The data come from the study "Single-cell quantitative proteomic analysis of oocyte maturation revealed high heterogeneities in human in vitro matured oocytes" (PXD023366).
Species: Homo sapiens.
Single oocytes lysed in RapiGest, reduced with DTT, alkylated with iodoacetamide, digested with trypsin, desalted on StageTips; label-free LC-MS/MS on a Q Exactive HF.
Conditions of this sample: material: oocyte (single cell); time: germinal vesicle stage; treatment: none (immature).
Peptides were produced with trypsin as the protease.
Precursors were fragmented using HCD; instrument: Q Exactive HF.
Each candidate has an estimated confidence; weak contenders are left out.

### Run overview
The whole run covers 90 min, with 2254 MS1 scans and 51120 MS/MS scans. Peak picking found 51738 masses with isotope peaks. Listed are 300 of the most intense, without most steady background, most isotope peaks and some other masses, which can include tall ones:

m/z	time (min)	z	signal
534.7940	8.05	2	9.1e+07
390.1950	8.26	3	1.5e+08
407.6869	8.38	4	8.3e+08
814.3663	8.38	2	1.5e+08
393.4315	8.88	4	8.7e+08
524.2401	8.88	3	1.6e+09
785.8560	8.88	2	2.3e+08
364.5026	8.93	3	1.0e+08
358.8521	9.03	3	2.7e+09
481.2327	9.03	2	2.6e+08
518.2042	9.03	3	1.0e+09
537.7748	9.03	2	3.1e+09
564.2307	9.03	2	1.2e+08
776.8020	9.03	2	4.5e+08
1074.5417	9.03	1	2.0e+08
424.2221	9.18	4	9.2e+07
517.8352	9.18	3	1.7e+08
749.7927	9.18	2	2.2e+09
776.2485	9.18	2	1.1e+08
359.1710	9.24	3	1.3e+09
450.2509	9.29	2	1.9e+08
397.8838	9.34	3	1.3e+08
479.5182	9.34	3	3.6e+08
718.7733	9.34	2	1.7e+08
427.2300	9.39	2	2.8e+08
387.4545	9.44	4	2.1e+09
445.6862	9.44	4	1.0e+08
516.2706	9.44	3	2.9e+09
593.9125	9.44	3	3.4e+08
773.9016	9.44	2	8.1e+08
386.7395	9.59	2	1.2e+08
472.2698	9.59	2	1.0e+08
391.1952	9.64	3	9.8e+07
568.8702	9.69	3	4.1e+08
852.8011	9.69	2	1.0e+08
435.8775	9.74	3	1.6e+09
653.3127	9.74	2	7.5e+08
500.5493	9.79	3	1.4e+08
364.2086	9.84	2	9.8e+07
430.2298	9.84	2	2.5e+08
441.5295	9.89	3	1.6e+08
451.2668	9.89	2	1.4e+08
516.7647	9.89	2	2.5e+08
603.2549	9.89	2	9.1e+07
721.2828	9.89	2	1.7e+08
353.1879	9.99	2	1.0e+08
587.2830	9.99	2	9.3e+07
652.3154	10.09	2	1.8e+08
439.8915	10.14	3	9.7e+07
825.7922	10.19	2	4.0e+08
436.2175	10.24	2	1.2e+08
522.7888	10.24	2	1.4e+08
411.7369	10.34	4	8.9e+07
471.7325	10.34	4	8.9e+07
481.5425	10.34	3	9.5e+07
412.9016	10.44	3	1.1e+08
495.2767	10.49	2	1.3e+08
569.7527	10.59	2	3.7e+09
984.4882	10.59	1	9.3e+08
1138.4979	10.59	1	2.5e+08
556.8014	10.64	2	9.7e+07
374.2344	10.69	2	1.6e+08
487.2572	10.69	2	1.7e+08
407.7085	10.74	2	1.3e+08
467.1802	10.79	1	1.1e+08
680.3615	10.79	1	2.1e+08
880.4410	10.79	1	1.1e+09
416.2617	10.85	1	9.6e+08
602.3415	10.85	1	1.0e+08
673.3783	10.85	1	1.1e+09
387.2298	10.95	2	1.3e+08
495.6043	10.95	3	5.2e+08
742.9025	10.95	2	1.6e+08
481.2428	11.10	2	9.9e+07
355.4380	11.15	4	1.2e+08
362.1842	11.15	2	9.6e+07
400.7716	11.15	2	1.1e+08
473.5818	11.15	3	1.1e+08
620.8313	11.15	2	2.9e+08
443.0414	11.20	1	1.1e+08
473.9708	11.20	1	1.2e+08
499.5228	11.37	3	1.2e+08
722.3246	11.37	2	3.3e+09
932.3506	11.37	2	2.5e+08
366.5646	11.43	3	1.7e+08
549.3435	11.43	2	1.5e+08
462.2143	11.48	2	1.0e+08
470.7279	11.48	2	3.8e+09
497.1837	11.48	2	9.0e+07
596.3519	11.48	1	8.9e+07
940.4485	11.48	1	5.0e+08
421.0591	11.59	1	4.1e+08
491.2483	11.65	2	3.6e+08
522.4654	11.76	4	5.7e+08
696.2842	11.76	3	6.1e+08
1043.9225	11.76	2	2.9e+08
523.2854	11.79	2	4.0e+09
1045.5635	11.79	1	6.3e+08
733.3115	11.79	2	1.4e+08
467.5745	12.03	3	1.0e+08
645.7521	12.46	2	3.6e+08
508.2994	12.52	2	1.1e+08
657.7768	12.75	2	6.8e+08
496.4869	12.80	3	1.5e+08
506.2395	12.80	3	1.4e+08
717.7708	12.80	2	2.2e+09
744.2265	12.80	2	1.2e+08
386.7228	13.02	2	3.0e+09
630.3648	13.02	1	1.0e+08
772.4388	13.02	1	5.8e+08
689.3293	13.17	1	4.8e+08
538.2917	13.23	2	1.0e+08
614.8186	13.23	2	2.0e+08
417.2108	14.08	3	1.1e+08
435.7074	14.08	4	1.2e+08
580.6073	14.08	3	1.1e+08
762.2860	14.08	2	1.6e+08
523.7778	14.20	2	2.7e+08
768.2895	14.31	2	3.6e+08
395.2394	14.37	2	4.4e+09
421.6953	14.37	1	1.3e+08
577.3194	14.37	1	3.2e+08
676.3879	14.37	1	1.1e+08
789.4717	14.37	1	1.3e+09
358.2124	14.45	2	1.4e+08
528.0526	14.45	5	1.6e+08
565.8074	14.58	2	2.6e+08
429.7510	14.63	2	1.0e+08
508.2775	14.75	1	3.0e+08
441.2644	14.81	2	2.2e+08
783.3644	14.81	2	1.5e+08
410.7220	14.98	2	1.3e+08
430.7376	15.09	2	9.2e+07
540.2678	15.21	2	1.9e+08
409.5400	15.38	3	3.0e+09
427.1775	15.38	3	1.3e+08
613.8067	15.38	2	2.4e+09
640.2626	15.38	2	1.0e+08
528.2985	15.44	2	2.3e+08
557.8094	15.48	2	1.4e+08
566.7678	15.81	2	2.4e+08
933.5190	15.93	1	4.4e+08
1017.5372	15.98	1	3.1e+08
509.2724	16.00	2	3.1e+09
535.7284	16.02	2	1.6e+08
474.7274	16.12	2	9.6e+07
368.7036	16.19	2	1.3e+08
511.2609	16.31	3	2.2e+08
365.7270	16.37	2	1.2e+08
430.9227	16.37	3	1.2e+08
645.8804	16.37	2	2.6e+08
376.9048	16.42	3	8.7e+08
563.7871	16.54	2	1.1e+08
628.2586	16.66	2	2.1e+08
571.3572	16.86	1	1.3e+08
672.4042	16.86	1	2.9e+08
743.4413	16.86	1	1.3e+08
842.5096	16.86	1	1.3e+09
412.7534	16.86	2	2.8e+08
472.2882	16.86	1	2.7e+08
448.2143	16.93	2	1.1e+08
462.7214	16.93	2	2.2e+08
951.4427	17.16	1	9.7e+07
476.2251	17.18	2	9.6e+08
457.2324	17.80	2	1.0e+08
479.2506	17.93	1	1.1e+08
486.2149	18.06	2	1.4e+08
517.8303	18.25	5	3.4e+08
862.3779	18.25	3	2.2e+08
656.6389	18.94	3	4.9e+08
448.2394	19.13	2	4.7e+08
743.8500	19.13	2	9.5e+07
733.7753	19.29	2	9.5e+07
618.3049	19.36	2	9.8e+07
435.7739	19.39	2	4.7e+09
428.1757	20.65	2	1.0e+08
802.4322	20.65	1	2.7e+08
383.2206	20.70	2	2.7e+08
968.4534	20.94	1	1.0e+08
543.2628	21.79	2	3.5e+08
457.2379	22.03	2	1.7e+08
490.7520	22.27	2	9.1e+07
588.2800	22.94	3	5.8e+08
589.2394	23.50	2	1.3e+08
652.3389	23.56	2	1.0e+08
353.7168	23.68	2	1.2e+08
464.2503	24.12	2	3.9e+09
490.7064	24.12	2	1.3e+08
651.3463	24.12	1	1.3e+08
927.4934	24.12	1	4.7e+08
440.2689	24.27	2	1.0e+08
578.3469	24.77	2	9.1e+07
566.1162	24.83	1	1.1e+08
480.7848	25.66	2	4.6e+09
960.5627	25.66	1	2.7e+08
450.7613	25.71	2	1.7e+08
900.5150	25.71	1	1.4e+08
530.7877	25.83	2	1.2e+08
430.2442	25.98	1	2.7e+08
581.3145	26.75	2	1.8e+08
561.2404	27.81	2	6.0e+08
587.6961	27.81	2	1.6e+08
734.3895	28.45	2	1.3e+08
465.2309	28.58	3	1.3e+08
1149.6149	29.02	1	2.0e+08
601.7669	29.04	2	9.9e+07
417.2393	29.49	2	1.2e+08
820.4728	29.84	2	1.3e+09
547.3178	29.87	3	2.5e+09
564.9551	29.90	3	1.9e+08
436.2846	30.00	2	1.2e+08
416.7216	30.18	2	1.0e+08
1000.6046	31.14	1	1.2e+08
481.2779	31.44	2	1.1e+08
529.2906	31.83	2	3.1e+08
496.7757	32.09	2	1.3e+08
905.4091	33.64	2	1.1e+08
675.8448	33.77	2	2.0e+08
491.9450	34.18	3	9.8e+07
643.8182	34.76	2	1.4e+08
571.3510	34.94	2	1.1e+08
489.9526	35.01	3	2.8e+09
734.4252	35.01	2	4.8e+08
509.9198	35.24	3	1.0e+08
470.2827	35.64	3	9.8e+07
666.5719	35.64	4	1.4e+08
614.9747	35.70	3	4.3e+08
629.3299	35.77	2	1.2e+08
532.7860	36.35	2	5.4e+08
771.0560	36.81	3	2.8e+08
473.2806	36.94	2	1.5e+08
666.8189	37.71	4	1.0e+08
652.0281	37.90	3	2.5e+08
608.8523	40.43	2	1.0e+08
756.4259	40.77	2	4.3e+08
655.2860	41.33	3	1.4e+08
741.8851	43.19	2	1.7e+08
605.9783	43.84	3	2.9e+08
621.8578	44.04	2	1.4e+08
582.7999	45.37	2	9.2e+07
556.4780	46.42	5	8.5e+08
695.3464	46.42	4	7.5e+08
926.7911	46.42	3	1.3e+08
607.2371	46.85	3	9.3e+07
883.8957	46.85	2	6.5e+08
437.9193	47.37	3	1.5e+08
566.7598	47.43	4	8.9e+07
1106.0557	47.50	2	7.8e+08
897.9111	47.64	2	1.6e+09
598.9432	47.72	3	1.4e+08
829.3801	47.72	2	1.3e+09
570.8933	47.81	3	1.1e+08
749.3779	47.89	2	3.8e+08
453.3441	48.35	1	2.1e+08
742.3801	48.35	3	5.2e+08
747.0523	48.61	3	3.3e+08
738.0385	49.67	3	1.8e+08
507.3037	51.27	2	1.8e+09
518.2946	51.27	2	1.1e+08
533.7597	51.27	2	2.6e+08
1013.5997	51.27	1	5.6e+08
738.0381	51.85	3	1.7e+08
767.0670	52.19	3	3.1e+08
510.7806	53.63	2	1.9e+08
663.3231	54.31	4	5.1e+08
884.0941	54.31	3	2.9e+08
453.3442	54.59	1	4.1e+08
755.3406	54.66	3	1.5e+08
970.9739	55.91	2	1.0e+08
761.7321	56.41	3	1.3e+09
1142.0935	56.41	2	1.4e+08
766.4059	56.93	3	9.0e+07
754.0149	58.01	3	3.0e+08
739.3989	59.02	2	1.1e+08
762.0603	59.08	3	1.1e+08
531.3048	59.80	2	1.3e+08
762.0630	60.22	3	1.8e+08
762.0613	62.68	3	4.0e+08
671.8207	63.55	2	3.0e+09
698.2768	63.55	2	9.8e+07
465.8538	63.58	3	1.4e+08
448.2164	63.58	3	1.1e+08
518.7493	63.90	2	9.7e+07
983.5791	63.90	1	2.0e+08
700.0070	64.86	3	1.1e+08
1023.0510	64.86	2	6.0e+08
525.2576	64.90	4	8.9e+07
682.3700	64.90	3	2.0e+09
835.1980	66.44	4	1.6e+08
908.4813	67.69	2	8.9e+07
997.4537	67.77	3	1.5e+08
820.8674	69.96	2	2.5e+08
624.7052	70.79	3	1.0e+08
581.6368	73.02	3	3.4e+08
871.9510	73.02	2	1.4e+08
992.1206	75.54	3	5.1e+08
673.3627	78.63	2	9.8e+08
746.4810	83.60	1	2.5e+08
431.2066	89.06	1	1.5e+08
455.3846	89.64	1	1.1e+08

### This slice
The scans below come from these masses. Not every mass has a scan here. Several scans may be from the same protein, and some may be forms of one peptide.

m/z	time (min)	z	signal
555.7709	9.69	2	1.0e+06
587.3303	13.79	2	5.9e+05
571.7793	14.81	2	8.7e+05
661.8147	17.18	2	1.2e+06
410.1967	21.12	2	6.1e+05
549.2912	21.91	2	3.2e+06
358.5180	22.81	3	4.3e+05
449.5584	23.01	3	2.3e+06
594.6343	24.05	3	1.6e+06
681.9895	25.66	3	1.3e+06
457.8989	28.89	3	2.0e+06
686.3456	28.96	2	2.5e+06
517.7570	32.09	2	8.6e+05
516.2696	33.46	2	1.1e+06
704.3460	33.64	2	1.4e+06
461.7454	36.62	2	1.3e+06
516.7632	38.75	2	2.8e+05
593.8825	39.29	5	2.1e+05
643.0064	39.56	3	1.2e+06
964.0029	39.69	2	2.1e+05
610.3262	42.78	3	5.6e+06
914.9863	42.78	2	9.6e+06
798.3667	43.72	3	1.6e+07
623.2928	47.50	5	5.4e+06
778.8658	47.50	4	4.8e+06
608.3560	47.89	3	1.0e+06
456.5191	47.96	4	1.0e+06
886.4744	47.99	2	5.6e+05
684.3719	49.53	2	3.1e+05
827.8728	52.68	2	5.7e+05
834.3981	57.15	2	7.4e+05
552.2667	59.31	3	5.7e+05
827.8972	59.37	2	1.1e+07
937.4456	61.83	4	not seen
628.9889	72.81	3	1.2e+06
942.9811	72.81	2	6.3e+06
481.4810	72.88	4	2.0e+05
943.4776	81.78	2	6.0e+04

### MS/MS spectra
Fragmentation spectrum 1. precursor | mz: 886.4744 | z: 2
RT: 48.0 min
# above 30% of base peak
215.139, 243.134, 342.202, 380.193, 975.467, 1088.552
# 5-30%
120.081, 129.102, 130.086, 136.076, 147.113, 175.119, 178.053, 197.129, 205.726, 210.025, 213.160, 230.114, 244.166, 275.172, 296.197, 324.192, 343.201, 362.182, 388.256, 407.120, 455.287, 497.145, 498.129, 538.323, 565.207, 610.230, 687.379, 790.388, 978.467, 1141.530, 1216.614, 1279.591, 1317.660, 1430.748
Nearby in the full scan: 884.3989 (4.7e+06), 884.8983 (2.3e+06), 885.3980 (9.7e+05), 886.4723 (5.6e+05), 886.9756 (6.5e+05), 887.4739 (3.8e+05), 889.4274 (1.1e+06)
Possible peptides:
#1 EIVLTQIGQCGNQIGAK (confidence 99%)
What each peak is: 975.467 [y10] | 243.134 [b2] | 342.202 [b3] | 1088.552 [y11] | 215.139 [a2] | 275.172 [y3] | 1317.660 [y13] | 147.113 [y1] | 129.102 [y1-H2O] | 324.192 [b3-H2O] | 790.388 [y8] | 388.256 [y4] | 1216.614 [y12] | 230.114 [internal-TQ] | 455.287 [b4] | 538.323 [b5-H2O] | 130.086 [y1-NH3] | 343.201 [internal-LTQ] | 1430.748 [y14] | 213.160 [internal-IV] | 687.379 [y7]

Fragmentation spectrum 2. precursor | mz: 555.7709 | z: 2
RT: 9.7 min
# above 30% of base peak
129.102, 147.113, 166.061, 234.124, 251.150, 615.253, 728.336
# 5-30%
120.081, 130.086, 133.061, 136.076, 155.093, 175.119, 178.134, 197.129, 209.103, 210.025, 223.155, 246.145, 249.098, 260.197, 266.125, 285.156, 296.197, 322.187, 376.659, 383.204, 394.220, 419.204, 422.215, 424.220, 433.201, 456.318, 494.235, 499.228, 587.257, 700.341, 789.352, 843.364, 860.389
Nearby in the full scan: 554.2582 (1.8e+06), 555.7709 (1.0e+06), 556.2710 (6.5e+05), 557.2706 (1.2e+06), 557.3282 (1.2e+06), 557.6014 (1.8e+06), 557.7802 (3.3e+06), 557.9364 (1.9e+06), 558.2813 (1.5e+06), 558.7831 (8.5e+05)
Possible peptides:
#1 LHAYDQHLN (confidence 99%)
What each peak is: 251.150 [b2] | 728.336 [b6] | 234.124 [b4-H2O(2+)] | 223.155 [a2] | 266.125 [internal-QH] | 860.389 [y7] | 322.187 [b3] | 433.201 [b7(2+)] | 499.228 [y8(2+)] | 383.204 [y3] | 209.103 [internal-HA] | 700.341 [a6] | 136.076 [Y immonium] | 133.061 [y1] | 246.145 [y2] | 789.352 [y6] | 843.364 [y7-NH3] | 494.235 [y4-NH3]

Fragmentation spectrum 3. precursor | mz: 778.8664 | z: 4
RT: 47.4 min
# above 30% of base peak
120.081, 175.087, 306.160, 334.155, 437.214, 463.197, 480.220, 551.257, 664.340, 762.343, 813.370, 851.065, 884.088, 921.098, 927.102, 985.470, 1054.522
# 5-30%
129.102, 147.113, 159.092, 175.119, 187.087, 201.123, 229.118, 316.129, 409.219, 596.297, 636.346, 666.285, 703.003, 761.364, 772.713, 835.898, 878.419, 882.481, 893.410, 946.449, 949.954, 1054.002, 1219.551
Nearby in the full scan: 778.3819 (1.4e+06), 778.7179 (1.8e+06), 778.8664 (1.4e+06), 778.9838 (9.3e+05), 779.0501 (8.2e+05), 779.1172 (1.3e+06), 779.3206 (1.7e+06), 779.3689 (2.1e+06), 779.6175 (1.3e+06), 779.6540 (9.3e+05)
Possible peptides:
#1 FWEVISDEHAIDSAGTYHGDSHLQLER (confidence 99%)
What each peak is: 120.081 [F immonium] | 306.160 [a2] | 334.155 [b2] | 927.102 [y25(3+)] | 437.214 [internal-HAID] | 851.065 [y23(3+)] | 1054.522 [y9] | 813.370 [y22(3+)] | 985.470 [y18(2+)] | 884.088 [y24(3+)] | 463.197 [b3] | 893.410 [y16(2+)] | 596.297 [y10(2+)] | 835.898 [y15(2+)] | 949.954 [y17(2+)] | 159.092 [W immonium] | 229.118 [internal-EV] | 1219.551 [y22(2+)] | 201.123 [internal-IS] | 1054.002 [y19(2+)] | 882.481 [y7] | 175.119 [y1] | 316.129 [internal-WE] | 703.003 [y19(3+)]

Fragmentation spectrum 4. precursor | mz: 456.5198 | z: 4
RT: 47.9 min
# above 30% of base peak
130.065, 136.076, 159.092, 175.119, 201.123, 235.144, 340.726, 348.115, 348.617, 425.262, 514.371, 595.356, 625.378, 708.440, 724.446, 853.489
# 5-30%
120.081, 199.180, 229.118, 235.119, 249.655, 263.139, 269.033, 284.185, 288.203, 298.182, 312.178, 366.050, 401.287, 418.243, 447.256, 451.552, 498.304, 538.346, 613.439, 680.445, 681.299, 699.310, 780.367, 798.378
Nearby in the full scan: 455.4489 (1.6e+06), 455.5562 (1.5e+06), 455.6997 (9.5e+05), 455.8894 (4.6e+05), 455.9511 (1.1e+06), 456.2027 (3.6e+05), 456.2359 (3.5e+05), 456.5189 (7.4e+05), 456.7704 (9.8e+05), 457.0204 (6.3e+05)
Possible peptides:
#1 LLRDPIYVEVSILHR (confidence 99%)
What each peak is: 136.076 [Y immonium] | 625.378 [y5] | 235.144 [internal-YV-CO] | 853.489 [y7] | 595.356 [b5] | 175.119 [y1] | 724.446 [y6] | 708.440 [b6] | 201.123 [internal-SI] | 425.262 [y3] | 498.304 [b4] | 229.118 [internal-VE] | 263.139 [internal-YV] | 312.178 [y2] | 680.445 [a6] | 249.655 [b4(2+)] | 418.243 [y7-H2O(2+)] | 298.182 [b5(2+)] | 538.346 [y4] | 199.180 [a2]

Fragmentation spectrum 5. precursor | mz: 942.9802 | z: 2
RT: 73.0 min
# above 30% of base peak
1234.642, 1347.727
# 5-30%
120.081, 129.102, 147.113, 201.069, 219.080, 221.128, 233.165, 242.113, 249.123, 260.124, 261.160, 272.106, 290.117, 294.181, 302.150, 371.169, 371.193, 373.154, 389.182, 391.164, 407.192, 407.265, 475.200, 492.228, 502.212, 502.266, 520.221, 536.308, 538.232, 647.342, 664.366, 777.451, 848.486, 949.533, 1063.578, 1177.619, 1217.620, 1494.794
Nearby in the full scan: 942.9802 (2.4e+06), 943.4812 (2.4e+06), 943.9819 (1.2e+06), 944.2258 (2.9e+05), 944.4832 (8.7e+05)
Possible peptides:
#1 MSATFIGNNTAIQELFK (confidence 99%)
What each peak is: 1234.642 [y11] | 1347.727 [y12] | 664.366 [y5] | 373.154 [b4-H2O] | 520.221 [b5-H2O] | 272.106 [b3-H2O] | 1177.619 [y10] | 848.486 [y7] | 120.081 [F immonium] | 777.451 [y6] | 949.533 [y8] | 249.123 [internal-TF] | 536.308 [y4] | 294.181 [y2] | 242.113 [internal-SAT-H2O] | 147.113 [y1] | 1494.794 [y13] | 1063.578 [y9] | 391.164 [b4] | 1217.620 [y11-NH3] | 219.080 [b2] | 233.165 [internal-FI-CO] | 407.192 [internal-SATF] | 407.265 [y3] | 538.232 [b5] | 260.124 [internal-SAT] | 290.117 [b3] | 221.128 [internal-TF-CO] | 647.342 [y5-NH3] | 129.102 [y1-H2O] | 201.069 [b2-H2O] | 261.160 [internal-FI] | 371.193 [internal-IQE]

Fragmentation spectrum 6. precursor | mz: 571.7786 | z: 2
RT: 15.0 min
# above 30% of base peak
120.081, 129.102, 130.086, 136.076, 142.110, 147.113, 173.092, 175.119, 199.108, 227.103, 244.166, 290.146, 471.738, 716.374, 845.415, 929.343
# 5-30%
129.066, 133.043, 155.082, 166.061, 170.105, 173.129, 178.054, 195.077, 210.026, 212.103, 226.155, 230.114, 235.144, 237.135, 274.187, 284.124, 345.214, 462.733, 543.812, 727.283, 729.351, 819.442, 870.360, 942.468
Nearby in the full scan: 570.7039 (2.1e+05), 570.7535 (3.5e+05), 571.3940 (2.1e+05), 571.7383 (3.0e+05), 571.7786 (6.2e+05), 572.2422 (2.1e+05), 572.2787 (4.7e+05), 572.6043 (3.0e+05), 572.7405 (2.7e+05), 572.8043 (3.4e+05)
Possible peptides:
#1 EAPEGWQTPK (confidence 99%)
What each peak is: 471.738 [y8(2+)] | 244.166 [y2] | 129.102 [y1-H2O] | 716.374 [y6] | 147.113 [y1] | 845.415 [y7] | 130.086 [y1-NH3] | 173.092 [a2] | 942.468 [y8] | 462.733 [y8-H2O(2+)] | 226.155 [y2-H2O] | 345.214 [y3] | 284.124 [internal-PEG]

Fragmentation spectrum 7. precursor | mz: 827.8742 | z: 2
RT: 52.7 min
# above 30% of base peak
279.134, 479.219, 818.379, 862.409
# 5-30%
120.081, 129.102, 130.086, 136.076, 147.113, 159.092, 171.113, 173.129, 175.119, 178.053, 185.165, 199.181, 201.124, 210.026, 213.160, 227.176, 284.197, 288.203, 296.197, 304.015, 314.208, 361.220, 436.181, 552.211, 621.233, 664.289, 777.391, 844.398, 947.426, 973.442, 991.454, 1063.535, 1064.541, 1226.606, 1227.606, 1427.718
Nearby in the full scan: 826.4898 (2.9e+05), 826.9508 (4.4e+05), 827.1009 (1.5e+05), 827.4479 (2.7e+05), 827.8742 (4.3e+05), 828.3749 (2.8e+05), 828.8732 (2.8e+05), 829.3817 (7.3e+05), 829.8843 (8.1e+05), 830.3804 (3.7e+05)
Possible peptides:
#1 AVLVDLEPGTMDSVR, carrying an iron(III) ion in place of three protons (+52.911 Da) at an undetermined site (confidence 40%)
What each peak is: 862.409 [y8] | 664.289 [b6] | 991.454 [y9] | 175.119 [y1] | 361.220 [y3] | 844.398 [y8-H2O] | 973.442 [y9-H2O] | 284.197 [b3] | 171.113 [b2]

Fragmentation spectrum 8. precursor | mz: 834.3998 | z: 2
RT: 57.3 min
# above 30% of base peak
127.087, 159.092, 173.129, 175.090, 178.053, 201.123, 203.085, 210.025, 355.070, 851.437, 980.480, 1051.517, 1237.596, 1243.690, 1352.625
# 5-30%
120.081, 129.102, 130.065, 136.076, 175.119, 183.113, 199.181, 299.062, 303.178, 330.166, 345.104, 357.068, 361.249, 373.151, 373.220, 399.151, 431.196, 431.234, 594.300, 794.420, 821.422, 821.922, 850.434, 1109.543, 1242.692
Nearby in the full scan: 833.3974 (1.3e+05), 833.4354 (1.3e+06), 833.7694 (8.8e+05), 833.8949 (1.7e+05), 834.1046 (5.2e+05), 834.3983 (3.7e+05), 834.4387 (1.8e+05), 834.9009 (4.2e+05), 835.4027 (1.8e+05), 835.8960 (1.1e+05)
Possible peptides:
#1 AMLDWAEGSLYQQR (confidence 99%)
What each peak is: 1051.517 [y9] | 851.437 [y7] | 980.480 [y8] | 159.092 [W immonium] | 203.085 [b2] | 175.090 [a2] | 173.129 [internal-SL-CO] | 1237.596 [y10] | 201.123 [internal-SL] | 1352.625 [y11] | 175.119 [y1] | 594.300 [y4] | 431.234 [y3] | 136.076 [Y immonium] | 794.420 [y6] | 431.196 [b4] | 373.151 [internal-DWA] | 303.178 [y2] | 183.113 [internal-SL-H2O]

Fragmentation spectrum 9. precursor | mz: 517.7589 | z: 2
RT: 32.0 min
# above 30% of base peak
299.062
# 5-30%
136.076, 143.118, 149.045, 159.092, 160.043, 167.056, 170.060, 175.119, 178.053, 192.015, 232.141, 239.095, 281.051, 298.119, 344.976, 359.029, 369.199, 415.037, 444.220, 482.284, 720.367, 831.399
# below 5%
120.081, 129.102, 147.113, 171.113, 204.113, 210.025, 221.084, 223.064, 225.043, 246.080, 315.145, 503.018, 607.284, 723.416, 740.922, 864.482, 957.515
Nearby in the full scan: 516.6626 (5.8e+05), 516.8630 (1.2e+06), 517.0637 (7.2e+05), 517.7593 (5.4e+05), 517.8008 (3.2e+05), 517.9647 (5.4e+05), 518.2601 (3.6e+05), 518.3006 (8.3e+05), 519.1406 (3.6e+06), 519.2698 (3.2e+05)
Possible peptides:
#1 WQLYPDGR (confidence 99%)
What each peak is: 159.092 [W immonium] | 232.141 [y2] | 720.367 [y6] | 175.119 [y1] | 136.076 [Y immonium] | 831.399 [y7-NH3] | 298.119 [b2-NH3] | 444.220 [y4] | 607.284 [y5] | 315.145 [b2]

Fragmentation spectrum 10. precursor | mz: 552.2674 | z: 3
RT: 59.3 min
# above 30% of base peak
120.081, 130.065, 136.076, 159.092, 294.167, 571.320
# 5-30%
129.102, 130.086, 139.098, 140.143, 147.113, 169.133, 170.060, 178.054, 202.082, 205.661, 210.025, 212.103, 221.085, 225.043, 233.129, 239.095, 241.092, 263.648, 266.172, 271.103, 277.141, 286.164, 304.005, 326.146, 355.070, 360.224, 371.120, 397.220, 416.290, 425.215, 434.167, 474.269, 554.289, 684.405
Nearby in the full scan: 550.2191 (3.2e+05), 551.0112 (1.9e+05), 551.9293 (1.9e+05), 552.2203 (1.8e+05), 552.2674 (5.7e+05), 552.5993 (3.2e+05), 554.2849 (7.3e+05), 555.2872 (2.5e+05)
Possible peptides:
#1 NSSYFADWLPNNVK (confidence 90%)
What each peak is: 571.320 [y5] | 120.081 [F immonium] | 159.092 [W immonium] | 136.076 [Y immonium] | 129.102 [y1-H2O] | 326.146 [internal-PNN] | 147.113 [y1] | 202.082 [b2] | 286.164 [y5(2+)] | 425.215 [internal-PNNV] | 271.103 [b3-H2O] | 130.086 [y1-NH3] | 474.269 [y4] | 554.289 [y5-NH3] | 212.103 [internal-PN] | 684.405 [y6] | 360.224 [y3] | 397.220 [internal-WLP] | 434.167 [b4-H2O]

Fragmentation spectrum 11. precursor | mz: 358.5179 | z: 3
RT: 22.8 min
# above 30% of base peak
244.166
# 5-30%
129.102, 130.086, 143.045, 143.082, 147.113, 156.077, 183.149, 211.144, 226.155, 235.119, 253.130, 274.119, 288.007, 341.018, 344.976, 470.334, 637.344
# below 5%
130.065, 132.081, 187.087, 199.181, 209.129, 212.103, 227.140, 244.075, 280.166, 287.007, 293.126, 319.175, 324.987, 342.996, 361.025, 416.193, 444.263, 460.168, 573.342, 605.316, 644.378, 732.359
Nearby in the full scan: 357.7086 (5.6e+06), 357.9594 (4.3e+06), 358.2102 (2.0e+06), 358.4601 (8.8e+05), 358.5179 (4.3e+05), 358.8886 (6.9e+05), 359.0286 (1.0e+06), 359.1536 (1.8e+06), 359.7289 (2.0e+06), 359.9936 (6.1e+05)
Possible peptides:
#1 LPMFLHC[Carbamidomethyl]R (confidence 55%)
What each peak is: 183.149 [a2] | 211.144 [b2] | 732.359 [y5]

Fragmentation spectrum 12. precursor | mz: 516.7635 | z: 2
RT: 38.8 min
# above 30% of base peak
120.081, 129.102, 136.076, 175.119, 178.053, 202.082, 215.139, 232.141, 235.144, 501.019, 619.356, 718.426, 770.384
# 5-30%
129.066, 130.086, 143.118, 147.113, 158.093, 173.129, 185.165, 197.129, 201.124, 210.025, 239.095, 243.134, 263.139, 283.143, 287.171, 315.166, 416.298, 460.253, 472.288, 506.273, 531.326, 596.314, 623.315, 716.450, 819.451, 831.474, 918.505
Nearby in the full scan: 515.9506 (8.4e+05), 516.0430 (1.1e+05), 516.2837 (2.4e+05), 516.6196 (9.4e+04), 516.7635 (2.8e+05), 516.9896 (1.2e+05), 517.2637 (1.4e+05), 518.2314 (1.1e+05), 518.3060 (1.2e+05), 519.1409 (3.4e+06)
Possible peptides:
#1 YVFYLN[Deamidated]GR (confidence 98%)
What each peak is: 136.076 [Y immonium] | 235.144 [a2] | 770.384 [y6] | 120.081 [F immonium] | 232.141 [y2] | 175.119 [y1] | 623.315 [y5] | 263.139 [b2] | 460.253 [y4] | 158.093 [y1-NH3]

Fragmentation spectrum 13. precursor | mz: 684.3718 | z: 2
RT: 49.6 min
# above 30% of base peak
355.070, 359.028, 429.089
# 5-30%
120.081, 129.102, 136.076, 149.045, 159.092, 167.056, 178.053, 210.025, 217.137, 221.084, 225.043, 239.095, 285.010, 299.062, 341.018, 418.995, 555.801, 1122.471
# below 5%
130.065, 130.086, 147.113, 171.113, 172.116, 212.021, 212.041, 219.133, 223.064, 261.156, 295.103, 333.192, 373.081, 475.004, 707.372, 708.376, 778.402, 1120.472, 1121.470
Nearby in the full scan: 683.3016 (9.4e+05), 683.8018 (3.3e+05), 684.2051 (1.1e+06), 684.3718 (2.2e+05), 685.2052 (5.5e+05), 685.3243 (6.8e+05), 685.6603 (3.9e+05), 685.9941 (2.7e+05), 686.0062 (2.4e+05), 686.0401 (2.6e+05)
Possible peptides:
#1 VASPGPQGLLDWK (confidence 90%)
What each peak is: 555.801 [y10(2+)] | 159.092 [W immonium] | 129.102 [y1-H2O] | 333.192 [y2] | 171.113 [b2] | 130.086 [y1-NH3] | 147.113 [y1]

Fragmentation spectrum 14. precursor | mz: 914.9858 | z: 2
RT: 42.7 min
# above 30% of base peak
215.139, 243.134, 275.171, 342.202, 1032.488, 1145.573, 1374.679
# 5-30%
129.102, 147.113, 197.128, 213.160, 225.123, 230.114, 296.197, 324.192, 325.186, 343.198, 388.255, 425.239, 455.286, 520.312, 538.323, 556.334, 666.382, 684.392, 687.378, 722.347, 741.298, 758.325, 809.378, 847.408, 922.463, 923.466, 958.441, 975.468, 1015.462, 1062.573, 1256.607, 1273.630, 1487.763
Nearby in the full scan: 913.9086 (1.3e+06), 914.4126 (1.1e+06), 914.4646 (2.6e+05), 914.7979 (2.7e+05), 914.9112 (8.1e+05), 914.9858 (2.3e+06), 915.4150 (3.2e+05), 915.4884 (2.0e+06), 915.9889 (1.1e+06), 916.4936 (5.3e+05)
Compared with scan 1, the neutral mass is about 57.02 Da heavier. Recurring here: that scan's b2, b3, b4, y1, y3, y4 and y7. Moved by the same mass: scan 1's y8 to 847.408, y10 to 1032.488, y11 to 1145.573, y12 to 1273.630, y13 to 1374.679.
Possible peptides:
#1 EIVLTQIGQC[Carbamidomethyl]GNQIGAK (confidence 99%)
What each peak is: 1032.488 [y10] | 243.134 [b2] | 342.202 [b3] | 1145.573 [y11] | 275.171 [y3] | 215.139 [a2] | 1374.679 [y13] | 847.408 [y8] | 324.192 [b3-H2O] | 687.378 [y7] | 538.323 [b5-H2O] | 388.255 [y4] | 1273.630 [y12] | 230.114 [internal-TQ] | 455.286 [b4] | 1256.607 [y12-NH3] | 343.198 [internal-LTQ] | 1015.462 [y10-NH3] | 1487.763 [y14] | 666.382 [b6-H2O] | 147.113 [y1] | 213.160 [internal-IV] | 684.392 [b6] | 556.334 [b5] | 975.468 [y9] | 325.186 [internal-LTQ-H2O] | 958.441 [y9-NH3] | 225.123 [b2-H2O] | 129.102 [y1-H2O]

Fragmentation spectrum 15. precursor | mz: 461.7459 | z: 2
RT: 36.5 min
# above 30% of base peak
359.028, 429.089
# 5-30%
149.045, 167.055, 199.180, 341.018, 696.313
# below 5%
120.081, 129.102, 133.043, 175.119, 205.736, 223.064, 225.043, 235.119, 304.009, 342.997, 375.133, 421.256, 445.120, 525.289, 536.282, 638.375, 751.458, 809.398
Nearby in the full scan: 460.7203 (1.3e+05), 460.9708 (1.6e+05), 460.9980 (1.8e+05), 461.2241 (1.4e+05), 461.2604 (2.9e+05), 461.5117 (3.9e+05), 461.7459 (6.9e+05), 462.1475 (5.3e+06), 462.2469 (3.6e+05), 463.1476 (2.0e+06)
Possible peptides:
#1 LLC[Carbamidomethyl]DVFR (confidence 90%)
What each peak is: 696.313 [y5] | 199.180 [a2] | 421.256 [y3] | 175.119 [y1] | 536.282 [y4] | 809.398 [y6] | 120.081 [F immonium] | 133.043 [C(cam) immonium]

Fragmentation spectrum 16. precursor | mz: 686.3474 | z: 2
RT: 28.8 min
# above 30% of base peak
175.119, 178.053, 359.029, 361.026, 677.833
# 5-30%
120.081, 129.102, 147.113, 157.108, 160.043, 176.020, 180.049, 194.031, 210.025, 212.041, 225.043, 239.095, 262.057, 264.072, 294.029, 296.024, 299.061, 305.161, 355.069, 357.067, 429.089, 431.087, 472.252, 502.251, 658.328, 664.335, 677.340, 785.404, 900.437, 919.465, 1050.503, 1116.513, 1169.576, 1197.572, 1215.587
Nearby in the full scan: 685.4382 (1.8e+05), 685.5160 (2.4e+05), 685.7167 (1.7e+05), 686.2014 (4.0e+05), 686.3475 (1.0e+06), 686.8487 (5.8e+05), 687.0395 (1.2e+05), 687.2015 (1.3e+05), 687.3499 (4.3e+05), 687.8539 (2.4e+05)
Possible peptides:
#1 RVSEQFTAMFR (confidence 99%)
What each peak is: 677.833 [prec-NH3(2+)] | 175.119 [y1] | 120.081 [F immonium] | 677.340 [prec-H2O(2+)] | 305.161 [y2-NH3] | 1050.503 [b9] | 919.465 [b8] | 1116.513 [y9] | 1169.576 [a10] | 1215.587 [y10] | 900.437 [y7] | 157.108 [y1-H2O] | 472.252 [b4] | 1197.572 [b10]

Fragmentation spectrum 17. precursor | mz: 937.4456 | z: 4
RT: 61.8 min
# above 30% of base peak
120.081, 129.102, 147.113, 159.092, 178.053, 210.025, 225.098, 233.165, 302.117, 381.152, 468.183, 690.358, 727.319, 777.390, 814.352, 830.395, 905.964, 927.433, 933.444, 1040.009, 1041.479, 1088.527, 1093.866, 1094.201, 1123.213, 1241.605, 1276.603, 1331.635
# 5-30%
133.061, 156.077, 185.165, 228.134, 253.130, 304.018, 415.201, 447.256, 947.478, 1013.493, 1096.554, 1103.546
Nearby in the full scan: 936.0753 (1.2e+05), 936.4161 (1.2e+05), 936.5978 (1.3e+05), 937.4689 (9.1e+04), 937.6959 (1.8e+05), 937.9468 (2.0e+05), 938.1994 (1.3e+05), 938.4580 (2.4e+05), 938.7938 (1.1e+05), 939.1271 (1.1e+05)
Possible peptides:
#1 DQHSPGFGENHLVQLIYHQNANGSWDLNEDLAK (confidence 60%)
What each peak is: 1094.201 [y29(3+)+i] | 468.183 [b4] | 381.152 [b3] | 129.102 [y1-H2O] | 159.092 [W immonium] | 147.113 [y1] | 830.395 [b15(2+)] | 1093.866 [y29(3+)] | 120.081 [F immonium] | 1103.546 [y9]

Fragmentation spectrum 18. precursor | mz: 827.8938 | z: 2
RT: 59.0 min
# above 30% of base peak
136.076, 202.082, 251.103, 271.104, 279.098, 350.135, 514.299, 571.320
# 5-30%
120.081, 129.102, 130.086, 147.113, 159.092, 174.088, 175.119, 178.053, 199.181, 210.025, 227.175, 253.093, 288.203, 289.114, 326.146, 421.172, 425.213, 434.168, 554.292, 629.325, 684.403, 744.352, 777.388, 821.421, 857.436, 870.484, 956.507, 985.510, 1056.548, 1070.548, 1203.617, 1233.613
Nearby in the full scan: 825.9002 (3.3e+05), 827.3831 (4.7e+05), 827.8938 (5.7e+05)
The same neutral mass as scan 10, in a different charge state and at about the same time. Recurring here: that scan's b2, y1, y5 and y6.
Possible peptides:
#1 NSSYFADWLPNNVK (confidence 90%)
What each peak is: 571.320 [y5] | 202.082 [b2] | 251.103 [internal-SY] | 136.076 [Y immonium] | 271.104 [b3-H2O] | 159.092 [W immonium] | 120.081 [F immonium] | 1056.548 [y9] | 147.113 [y1] | 684.403 [y6] | 129.102 [y1-H2O] | 985.510 [y8] | 554.292 [y5-NH3] | 425.213 [internal-PNNV] | 870.484 [y7] | 1203.617 [y10] | 130.086 [y1-NH3] | 434.168 [b4-H2O] | 326.146 [internal-PNN] | 174.088 [a2] | 289.114 [b3]

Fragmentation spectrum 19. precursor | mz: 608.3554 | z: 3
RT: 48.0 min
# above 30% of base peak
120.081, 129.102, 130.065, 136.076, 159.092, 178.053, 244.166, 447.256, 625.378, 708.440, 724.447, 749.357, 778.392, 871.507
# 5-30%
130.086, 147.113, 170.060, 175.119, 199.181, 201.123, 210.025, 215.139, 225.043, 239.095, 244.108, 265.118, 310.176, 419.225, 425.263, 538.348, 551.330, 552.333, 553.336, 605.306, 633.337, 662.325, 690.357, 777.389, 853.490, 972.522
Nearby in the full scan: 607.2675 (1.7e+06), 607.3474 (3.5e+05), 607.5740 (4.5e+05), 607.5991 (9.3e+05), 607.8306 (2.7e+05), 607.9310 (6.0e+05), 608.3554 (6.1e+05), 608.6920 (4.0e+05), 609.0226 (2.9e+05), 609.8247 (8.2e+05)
Same neutral mass as scan 4, at another charge and at about the same time. Shared peaks include scan 4's b6, y1, y3, y4, y5, y6 and y7.
Possible peptides:
#1 LLRDPIYVEVSILHR (confidence 99%)
What each peak is: 136.076 [Y immonium] | 625.378 [y5] | 871.507 [b7] | 724.447 [y6] | 708.440 [b6] | 853.490 [y7] | 175.119 [y1] | 199.181 [a2] | 425.263 [y3] | 538.348 [y4]

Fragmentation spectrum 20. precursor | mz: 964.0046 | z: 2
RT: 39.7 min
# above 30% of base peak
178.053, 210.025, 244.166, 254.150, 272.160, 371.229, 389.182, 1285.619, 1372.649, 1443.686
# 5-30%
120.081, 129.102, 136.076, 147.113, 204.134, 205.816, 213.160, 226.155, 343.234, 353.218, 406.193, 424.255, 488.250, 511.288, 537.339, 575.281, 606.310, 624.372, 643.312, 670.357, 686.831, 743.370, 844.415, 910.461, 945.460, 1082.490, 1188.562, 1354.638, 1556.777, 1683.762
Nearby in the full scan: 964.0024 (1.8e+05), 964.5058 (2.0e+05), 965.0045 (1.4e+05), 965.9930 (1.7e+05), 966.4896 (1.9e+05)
Possible peptides:
#1 GTIVLASPGWTTHSISDGK (confidence 99%)
What each peak is: 1285.619 [y12] | 244.166 [a3] | 254.150 [b3-H2O] | 371.229 [b4] | 389.182 [internal-WTT] | 272.160 [b3] | 1443.686 [y14] | 1372.649 [y13] | 129.102 [y1-H2O] | 406.193 [y4] | 1556.777 [y15] | 204.134 [y2] | 147.113 [y1] | 343.234 [a4] | 643.312 [y12(2+)] | 945.460 [y9] | 606.310 [y6] | 743.370 [y7] | 1188.562 [y11] | 844.415 [y8] | 537.339 [b6-H2O] | 213.160 [internal-IV] | 624.372 [b7-H2O] | 1354.638 [y13-H2O] | 686.831 [y13(2+)] | 353.218 [b4-H2O]

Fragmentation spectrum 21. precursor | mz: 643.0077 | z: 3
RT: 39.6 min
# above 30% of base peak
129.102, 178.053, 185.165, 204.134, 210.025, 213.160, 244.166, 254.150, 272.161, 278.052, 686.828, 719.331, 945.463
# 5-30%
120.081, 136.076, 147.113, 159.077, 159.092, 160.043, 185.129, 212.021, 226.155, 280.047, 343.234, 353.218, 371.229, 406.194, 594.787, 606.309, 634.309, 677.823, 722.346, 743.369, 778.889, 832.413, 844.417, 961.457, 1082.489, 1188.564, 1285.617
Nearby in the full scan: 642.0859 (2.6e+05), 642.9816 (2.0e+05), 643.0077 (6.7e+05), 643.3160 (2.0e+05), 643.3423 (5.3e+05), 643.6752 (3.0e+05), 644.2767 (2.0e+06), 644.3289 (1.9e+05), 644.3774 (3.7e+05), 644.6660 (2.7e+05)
Same neutral mass as scan 20, in a different charge state and at about the same time. Recurring here: that scan's y4, y6, y7, y8, y9, y11, y12 and y13(2+).
Possible peptides:
#1 GTIVLASPGWTTHSISDGK (confidence 90%)
What each peak is: 254.150 [b3-H2O] | 686.828 [y13(2+)] | 272.161 [b3] | 204.134 [y2] | 244.166 [a3] | 945.463 [y9] | 185.165 [internal-IV-CO] | 129.102 [y1-H2O] | 213.160 [internal-IV] | 371.229 [b4] | 1285.617 [y12] | 147.113 [y1] | 406.194 [y4] | 844.417 [y8] | 634.309 [y12-H2O(2+)] | 606.309 [y6] | 343.234 [a4] | 159.092 [W immonium] | 778.889 [y15(2+)] | 743.369 [y7] | 1188.564 [y11] | 677.823 [y13-H2O(2+)] | 185.129 [internal-LA] | 722.346 [y14(2+)] | 159.077 [b2] | 594.787 [y11(2+)] | 353.218 [b4-H2O]

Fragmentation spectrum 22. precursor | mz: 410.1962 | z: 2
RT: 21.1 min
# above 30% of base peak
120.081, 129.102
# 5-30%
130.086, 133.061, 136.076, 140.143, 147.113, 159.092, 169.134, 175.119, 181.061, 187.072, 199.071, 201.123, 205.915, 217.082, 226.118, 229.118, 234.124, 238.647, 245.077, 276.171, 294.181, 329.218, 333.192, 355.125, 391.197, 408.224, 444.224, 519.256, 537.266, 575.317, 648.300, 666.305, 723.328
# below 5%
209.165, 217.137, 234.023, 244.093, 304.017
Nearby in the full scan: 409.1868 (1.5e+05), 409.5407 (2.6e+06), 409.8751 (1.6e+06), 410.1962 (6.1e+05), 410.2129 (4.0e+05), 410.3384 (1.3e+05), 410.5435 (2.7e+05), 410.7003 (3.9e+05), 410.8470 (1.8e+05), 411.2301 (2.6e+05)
Possible peptides:
#1 DELSEAR (confidence 35%)
#2 [Acetyl]-DSLAESR (confidence 20%)
Different peptides fit this precursor.
What each peak is, taking the likeliest candidate: 217.082 [a2] | 444.224 [y4-H2O] | 575.317 [y5] | 245.077 [b2] | 175.119 [y1]
Probable second peptide in the scan: FKDLGEENFK (3+, m/z 409.54): 147.113 [y1] | 276.171 [b2] | 294.181 [y2] | 391.197 [b3] | 408.224 [y3] | 537.266 [y4] | 666.305 [y5] | 723.328 [y6]

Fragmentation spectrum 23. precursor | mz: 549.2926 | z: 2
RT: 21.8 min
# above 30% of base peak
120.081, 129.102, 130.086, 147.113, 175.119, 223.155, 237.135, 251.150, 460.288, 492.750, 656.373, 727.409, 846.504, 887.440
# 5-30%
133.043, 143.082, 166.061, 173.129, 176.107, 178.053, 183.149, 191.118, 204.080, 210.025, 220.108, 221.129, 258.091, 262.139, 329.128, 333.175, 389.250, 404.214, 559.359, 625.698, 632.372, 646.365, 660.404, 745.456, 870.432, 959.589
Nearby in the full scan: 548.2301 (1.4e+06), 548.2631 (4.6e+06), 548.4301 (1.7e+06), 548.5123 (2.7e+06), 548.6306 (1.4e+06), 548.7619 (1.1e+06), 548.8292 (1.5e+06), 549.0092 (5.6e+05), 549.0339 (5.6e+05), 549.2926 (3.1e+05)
Possible peptides:
#1 LPC[Carbamidomethyl]APSPISR (confidence 99%)
What each peak is: 656.373 [y6] | 492.750 [y9(2+)] | 175.119 [y1] | 727.409 [y7] | 887.440 [y8] | 133.043 [C(cam) immonium] | 329.128 [internal-PC[Carbamidomethyl]A] | 183.149 [a2]

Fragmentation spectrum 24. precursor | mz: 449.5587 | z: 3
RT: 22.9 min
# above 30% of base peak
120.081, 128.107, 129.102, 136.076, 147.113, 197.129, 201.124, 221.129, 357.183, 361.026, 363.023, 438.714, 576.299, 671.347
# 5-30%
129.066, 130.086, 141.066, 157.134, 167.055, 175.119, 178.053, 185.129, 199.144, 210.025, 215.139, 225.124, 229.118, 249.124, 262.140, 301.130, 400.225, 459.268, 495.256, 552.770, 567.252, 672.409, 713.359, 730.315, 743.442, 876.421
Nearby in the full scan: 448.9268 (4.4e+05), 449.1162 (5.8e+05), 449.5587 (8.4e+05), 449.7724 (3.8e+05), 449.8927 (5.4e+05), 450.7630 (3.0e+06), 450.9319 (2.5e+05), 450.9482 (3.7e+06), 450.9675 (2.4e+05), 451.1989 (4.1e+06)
Possible peptides:
#1 ELDLYHSNLDK (confidence 99%)
What each peak is: 129.102 [y1-H2O] | 136.076 [Y immonium] | 576.299 [y5] | 357.183 [y6(2+)] | 438.714 [y7(2+)] | 147.113 [y1] | 713.359 [y6] | 130.086 [y1-NH3] | 552.770 [y9(2+)] | 215.139 [a2] | 225.124 [b2-H2O] | 262.140 [y2] | 876.421 [y7] | 495.256 [y8(2+)]

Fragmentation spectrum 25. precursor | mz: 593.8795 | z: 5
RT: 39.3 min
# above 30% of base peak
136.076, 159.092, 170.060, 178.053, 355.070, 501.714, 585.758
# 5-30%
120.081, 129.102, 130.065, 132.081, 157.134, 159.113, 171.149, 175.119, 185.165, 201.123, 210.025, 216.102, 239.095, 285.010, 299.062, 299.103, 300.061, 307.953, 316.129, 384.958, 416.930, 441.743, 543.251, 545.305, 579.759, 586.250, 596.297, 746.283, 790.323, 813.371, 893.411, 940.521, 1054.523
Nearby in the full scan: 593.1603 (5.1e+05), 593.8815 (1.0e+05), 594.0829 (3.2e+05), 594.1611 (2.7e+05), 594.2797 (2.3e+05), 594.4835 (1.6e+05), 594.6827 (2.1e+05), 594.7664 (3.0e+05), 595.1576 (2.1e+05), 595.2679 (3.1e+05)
Against scan 3, the neutral mass is about 147.08 Da lighter. Recurring here: that scan's y1, y9, y10(2+), y16(2+) and y22(3+). Moved by the same mass: that scan's b3 to 316.129 (b2 here).
Possible peptides:
#1 WEVISDEHAIDSAGTYHGDSHLQLER (confidence 90%)
What each peak is: 136.076 [Y immonium] | 159.092 [W immonium] | 175.119 [y1] | 813.371 [y22(3+)] | 596.297 [y10(2+)] | 316.129 [b2] | 545.305 [y4] | 441.743 [y7(2+)] | 893.411 [y16(2+)] | 1054.523 [y9]

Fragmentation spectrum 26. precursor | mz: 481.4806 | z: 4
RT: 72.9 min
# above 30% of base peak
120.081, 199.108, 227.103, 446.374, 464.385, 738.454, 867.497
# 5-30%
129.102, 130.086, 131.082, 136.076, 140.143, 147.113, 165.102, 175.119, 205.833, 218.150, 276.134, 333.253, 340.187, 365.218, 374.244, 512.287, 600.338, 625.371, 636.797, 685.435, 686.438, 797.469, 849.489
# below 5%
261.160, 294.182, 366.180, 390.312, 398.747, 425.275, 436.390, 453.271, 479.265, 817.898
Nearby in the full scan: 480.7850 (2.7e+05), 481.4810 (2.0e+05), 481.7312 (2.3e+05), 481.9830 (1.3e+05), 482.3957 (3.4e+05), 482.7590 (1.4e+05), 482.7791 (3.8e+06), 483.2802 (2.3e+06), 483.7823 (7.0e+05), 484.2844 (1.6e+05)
Possible peptides:
#1 MSATFIGNNTAIQELFK, carrying a calcium ion in place of two protons (+37.947 Da) at an undetermined site (confidence 40%)
What each peak is: 120.081 [F immonium] | 147.113 [y1] | 129.102 [y1-H2O] | 130.086 [y1-NH3] | 636.797 [y11(2+)] | 294.182 [y2]

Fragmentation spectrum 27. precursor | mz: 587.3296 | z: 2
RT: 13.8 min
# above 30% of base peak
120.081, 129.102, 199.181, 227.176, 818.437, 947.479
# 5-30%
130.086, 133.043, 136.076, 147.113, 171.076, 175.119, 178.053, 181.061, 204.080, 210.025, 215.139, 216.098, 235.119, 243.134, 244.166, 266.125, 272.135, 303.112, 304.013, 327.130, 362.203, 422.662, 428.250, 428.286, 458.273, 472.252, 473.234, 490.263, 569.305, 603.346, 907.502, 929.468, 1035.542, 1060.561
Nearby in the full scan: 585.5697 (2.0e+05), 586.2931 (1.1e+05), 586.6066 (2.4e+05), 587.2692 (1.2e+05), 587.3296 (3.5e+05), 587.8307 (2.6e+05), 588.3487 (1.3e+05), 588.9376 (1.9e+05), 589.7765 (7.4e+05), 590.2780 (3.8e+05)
Possible peptides:
#1 LLESQLQSQK (confidence 99%)
What each peak is: 199.181 [a2] | 947.479 [y8] | 129.102 [y1-H2O] | 227.176 [b2] | 818.437 [y7] | 147.113 [y1] | 362.203 [y3] | 603.346 [y5] | 216.098 [internal-SQ] | 130.086 [y1-NH3] | 490.263 [y4] | 929.468 [y8-H2O] | 1060.561 [y9] | 243.134 [internal-LE] | 215.139 [internal-LE-CO] | 473.234 [y4-NH3] | 472.252 [y4-H2O]

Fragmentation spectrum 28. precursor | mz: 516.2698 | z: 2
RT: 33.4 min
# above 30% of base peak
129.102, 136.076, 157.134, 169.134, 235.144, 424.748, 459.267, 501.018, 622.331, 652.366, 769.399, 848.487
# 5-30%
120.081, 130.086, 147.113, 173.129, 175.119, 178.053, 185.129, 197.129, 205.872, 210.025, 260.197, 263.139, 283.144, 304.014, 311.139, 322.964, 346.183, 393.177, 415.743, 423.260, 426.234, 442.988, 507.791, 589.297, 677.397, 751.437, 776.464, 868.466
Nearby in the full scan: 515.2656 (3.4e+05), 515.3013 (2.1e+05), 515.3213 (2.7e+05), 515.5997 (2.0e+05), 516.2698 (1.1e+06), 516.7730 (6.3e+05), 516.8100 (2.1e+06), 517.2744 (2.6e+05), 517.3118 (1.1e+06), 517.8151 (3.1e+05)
Against scan 12, this peptide measures about 0.99 Da lighter. Recurring here: scan 12's b2 and y1. Moved by the same mass: scan 12's y4 to 459.267, y5 to 622.331, y6 to 769.399.
Possible peptides:
#1 YVFYLNGR (confidence 99%)
What each peak is: 769.399 [y6] | 136.076 [Y immonium] | 235.144 [a2] | 622.331 [y5] | 459.267 [y4] | 120.081 [F immonium] | 263.139 [b2] | 283.144 [internal-FY-CO] | 175.119 [y1] | 346.183 [y3] | 868.466 [y7] | 311.139 [internal-FY]

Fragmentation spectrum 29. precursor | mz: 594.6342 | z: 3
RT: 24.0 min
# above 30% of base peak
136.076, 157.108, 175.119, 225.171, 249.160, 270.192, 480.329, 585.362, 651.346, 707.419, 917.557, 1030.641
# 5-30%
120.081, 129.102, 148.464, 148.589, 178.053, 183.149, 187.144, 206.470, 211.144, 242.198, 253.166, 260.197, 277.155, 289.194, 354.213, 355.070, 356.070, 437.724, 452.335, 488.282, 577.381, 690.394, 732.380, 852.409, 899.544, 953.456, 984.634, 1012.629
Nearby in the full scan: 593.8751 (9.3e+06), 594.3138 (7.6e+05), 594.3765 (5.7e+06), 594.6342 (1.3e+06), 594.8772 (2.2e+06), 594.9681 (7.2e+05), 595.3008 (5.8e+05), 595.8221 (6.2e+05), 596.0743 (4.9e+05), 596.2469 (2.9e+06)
Possible peptides:
#1 KHFVGYPTNSDFELK (confidence 90%)
What each peak is: 136.076 [Y immonium] | 120.081 [F immonium] | 732.380 [b6] | 260.197 [y2] | 953.456 [y8] | 852.409 [y7] | 129.102 [y1-H2O]
Probable second peptide in the scan: RLPLPPPQIR (2+, m/z 593.87): 175.119 [y1] | 270.192 [b2] | 480.329 [b4] | 577.381 [b5] | 707.419 [y6] | 899.544 [b8] | 917.557 [y8] | 1012.629 [b9] | 1030.641 [y9]

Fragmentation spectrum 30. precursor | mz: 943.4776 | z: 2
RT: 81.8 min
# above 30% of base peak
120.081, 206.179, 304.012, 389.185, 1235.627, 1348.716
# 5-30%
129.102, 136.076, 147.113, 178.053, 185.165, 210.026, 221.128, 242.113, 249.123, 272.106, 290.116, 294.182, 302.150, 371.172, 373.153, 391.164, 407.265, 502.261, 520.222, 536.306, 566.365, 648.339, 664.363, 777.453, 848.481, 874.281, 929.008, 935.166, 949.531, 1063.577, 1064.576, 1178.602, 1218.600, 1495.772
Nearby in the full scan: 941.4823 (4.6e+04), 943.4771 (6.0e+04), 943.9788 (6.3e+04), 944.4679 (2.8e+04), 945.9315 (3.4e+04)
Compared with scan 5, the neutral mass is about 0.99 Da heavier. Recurring here: scan 5's y2, y3, y4, y5, y6, y7, y8 and y9. Moved by the same mass: scan 5's y10 to 1178.602, y11 to 1235.627, y12 to 1348.716, y13 to 1495.772.
Possible peptides:
#1 MSATFIGN[Deamidated]NTAIQELFK (confidence 75%)
#2 MSATFIGNN[Deamidated]TAIQELFK (confidence 20%)
The fragments leave the site open.
What each peak is, taking the likeliest candidate: 1235.627 [y11] | 120.081 [F immonium] | 1348.716 [y12] | 129.102 [y1-H2O] | 664.363 [y5] | 249.123 [internal-TF] | 272.106 [b3-H2O] | 147.113 [y1] | 1178.602 [y10] | 520.222 [b5-H2O] | 294.182 [y2] | 949.531 [y8] | 373.153 [b4-H2O] | 407.265 [y3] | 290.116 [b3] | 1495.772 [y13] | 221.128 [internal-TF-CO] | 536.306 [y4] | 1218.600 [y11-NH3] | 777.453 [y6] | 1064.576 [y9+i] | 848.481 [y7] | 1063.577 [y9] | 391.164 [b4]

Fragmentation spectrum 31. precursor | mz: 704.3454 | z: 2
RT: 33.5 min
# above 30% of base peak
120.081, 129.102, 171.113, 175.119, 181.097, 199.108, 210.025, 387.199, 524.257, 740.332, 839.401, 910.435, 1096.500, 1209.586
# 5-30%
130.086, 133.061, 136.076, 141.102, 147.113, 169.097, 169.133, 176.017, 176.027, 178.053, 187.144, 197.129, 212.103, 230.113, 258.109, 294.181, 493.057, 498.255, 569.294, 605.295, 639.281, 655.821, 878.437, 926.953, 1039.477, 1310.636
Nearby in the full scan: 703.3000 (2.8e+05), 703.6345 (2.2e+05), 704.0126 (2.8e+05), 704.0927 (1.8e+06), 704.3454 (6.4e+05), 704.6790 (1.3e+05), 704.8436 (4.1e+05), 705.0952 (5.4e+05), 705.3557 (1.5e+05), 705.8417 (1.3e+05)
Possible peptides:
#1 PTLGEAVTDHPDR (confidence 99%)
What each peak is: 524.257 [y4] | 1096.500 [y10] | 181.097 [b2-H2O] | 171.113 [a2] | 199.108 [b2] | 910.435 [y8] | 387.199 [y3] | 1209.586 [y11] | 740.332 [y6] | 175.119 [y1] | 839.401 [y7] | 294.181 [b3-H2O] | 605.295 [y11(2+)] | 1039.477 [y9] | 1310.636 [y12] | 258.109 [internal-GEA] | 569.294 [b6] | 498.255 [b5] | 639.281 [y5] | 655.821 [y12(2+)]

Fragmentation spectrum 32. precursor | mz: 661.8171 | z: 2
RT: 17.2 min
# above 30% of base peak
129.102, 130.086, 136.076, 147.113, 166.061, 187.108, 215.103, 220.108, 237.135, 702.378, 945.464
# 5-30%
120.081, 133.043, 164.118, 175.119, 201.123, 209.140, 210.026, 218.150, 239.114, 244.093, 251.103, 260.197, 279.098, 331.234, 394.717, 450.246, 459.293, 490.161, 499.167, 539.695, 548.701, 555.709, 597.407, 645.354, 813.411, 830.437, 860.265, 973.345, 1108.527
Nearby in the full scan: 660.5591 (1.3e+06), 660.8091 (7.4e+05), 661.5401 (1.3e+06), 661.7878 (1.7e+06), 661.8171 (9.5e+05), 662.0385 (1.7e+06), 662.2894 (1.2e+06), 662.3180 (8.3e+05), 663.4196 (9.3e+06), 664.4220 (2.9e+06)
Possible peptides:
#1 DVYDQGGEQAIK (confidence 99%)
What each peak is: 136.076 [Y immonium] | 187.108 [a2] | 147.113 [y1] | 129.102 [y1-H2O] | 130.086 [y1-NH3] | 702.378 [y7] | 945.464 [y9] | 215.103 [b2] | 1108.527 [y10] | 331.234 [y3] | 813.411 [y8-NH3] | 830.437 [y8] | 279.098 [internal-YD] | 645.354 [y6] | 244.093 [internal-DQ] | 260.197 [y2] | 459.293 [y4] | 251.103 [internal-YD-CO]

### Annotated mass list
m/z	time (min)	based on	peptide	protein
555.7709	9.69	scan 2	LHAYDQHLN	LSM3
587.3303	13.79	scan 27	LLESQLQSQK	MYO5A
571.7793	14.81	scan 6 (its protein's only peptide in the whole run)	EAPEGWQTPK	AURKAIP1 (rests on one peptide)
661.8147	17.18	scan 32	DVYDQGGEQAIK	DNAJA4
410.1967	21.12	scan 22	DELSEAR (only a guess)	-
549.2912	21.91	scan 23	LPC[Carbamidomethyl]APSPISR	ZP4
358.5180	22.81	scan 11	LPMFLHC[Carbamidomethyl]R (uncertain)	TATDN1, if the peptide is right
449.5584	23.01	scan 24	ELDLYHSNLDK	NLRP14
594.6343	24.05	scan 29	KHFVGYPTNSDFELK	PTGR1
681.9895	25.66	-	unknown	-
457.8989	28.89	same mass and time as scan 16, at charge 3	RVSEQFTAMFR	TUBB8
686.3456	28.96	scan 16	RVSEQFTAMFR	TUBB8
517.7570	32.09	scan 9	WQLYPDGR	TCL1A
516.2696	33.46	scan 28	YVFYLNGR	NLRP14
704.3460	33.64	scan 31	PTLGEAVTDHPDR	TCL1A
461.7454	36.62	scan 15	LLC[Carbamidomethyl]DVFR	NLRP14
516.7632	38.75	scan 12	YVFYLN[Deamidated]GR	NLRP14
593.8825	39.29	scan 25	WEVISDEHAIDSAGTYHGDSHLQLER	TUBB8 (or a close relative)
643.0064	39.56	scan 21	GTIVLASPGWTTHSISDGK	PTGR1
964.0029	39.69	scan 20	GTIVLASPGWTTHSISDGK	PTGR1
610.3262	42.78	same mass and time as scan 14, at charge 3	EIVLTQIGQC[Carbamidomethyl]GNQIGAK	TUBB8
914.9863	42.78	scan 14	EIVLTQIGQC[Carbamidomethyl]GNQIGAK	TUBB8
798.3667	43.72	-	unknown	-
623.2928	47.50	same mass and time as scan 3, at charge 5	FWEVISDEHAIDSAGTYHGDSHLQLER	TUBB8 (or a close relative)
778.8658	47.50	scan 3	FWEVISDEHAIDSAGTYHGDSHLQLER	TUBB8 (or a close relative)
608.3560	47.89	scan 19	LLRDPIYVEVSILHR	ZP4
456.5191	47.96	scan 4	LLRDPIYVEVSILHR	ZP4
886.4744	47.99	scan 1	EIVLTQIGQCGNQIGAK	TUBB8
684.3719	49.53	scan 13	VASPGPQGLLDWK	TTC17
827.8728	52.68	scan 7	AVLVDLEPGTMDSVR + an iron(III) ion in place of three protons (+52.911 Da) (site open) (only a guess)	TUBB8 (or a close relative), if the peptide is right
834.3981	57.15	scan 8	AMLDWAEGSLYQQR	NLRP14
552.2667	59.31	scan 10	NSSYFADWLPNNVK	TUBB8
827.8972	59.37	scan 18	NSSYFADWLPNNVK	TUBB8
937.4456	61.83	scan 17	DQHSPGFGENHLVQLIYHQNANGSWDLNEDLAK (uncertain)	VWA5A, if the peptide is right
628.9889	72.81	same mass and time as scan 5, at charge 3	MSATFIGNNTAIQELFK	TUBB8
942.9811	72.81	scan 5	MSATFIGNNTAIQELFK	TUBB8
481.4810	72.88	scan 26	MSATFIGNNTAIQELFK, carrying a calcium ion in place of two protons (+37.947 Da) at an undetermined site (only a guess)	TUBB8, if the peptide is right
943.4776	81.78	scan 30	MSATFIGN[Deamidated]NTAIQELFK (site uncertain)	TUBB8

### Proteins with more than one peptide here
- Scans 1, 3, 5, 10, 14, 16, 18, 25 and 30: 6 peptides of Tubulin beta-8 chain (TUBB8, Q3ZCM7). These scans cover residues 3-46, 337-350 and 363-390 of its 444 residues. 2 of the peptides could also come from a close relative. Scans 7 and 26 may belong here too.
- Scans 4, 19 and 23: 2 peptides of Zona pellucida sperm-binding protein 4 (ZP4, Q12836). These scans cover residues 152-161 and 341-355 of its 540 residues.
- Scans 8, 12, 15, 24 and 28: 4 peptides of NACHT, LRR and PYD domains-containing protein 14 (NLRP14, Q86W24). These scans cover residues 196-209, 212-219, 677-687 and 919-925 of its 1093 residues.
- Scans 9 and 31: 2 peptides of T-cell leukemia/lymphoma protein 1A (TCL1A, P56279). These scans cover residues 5-17 and 76-83 of its 114 residues.
- Scans 20, 21 and 29: 2 peptides of Prostaglandin reductase 1 (PTGR1, Q14914). These scans cover residues 11-25 and 82-100 of its 329 residues.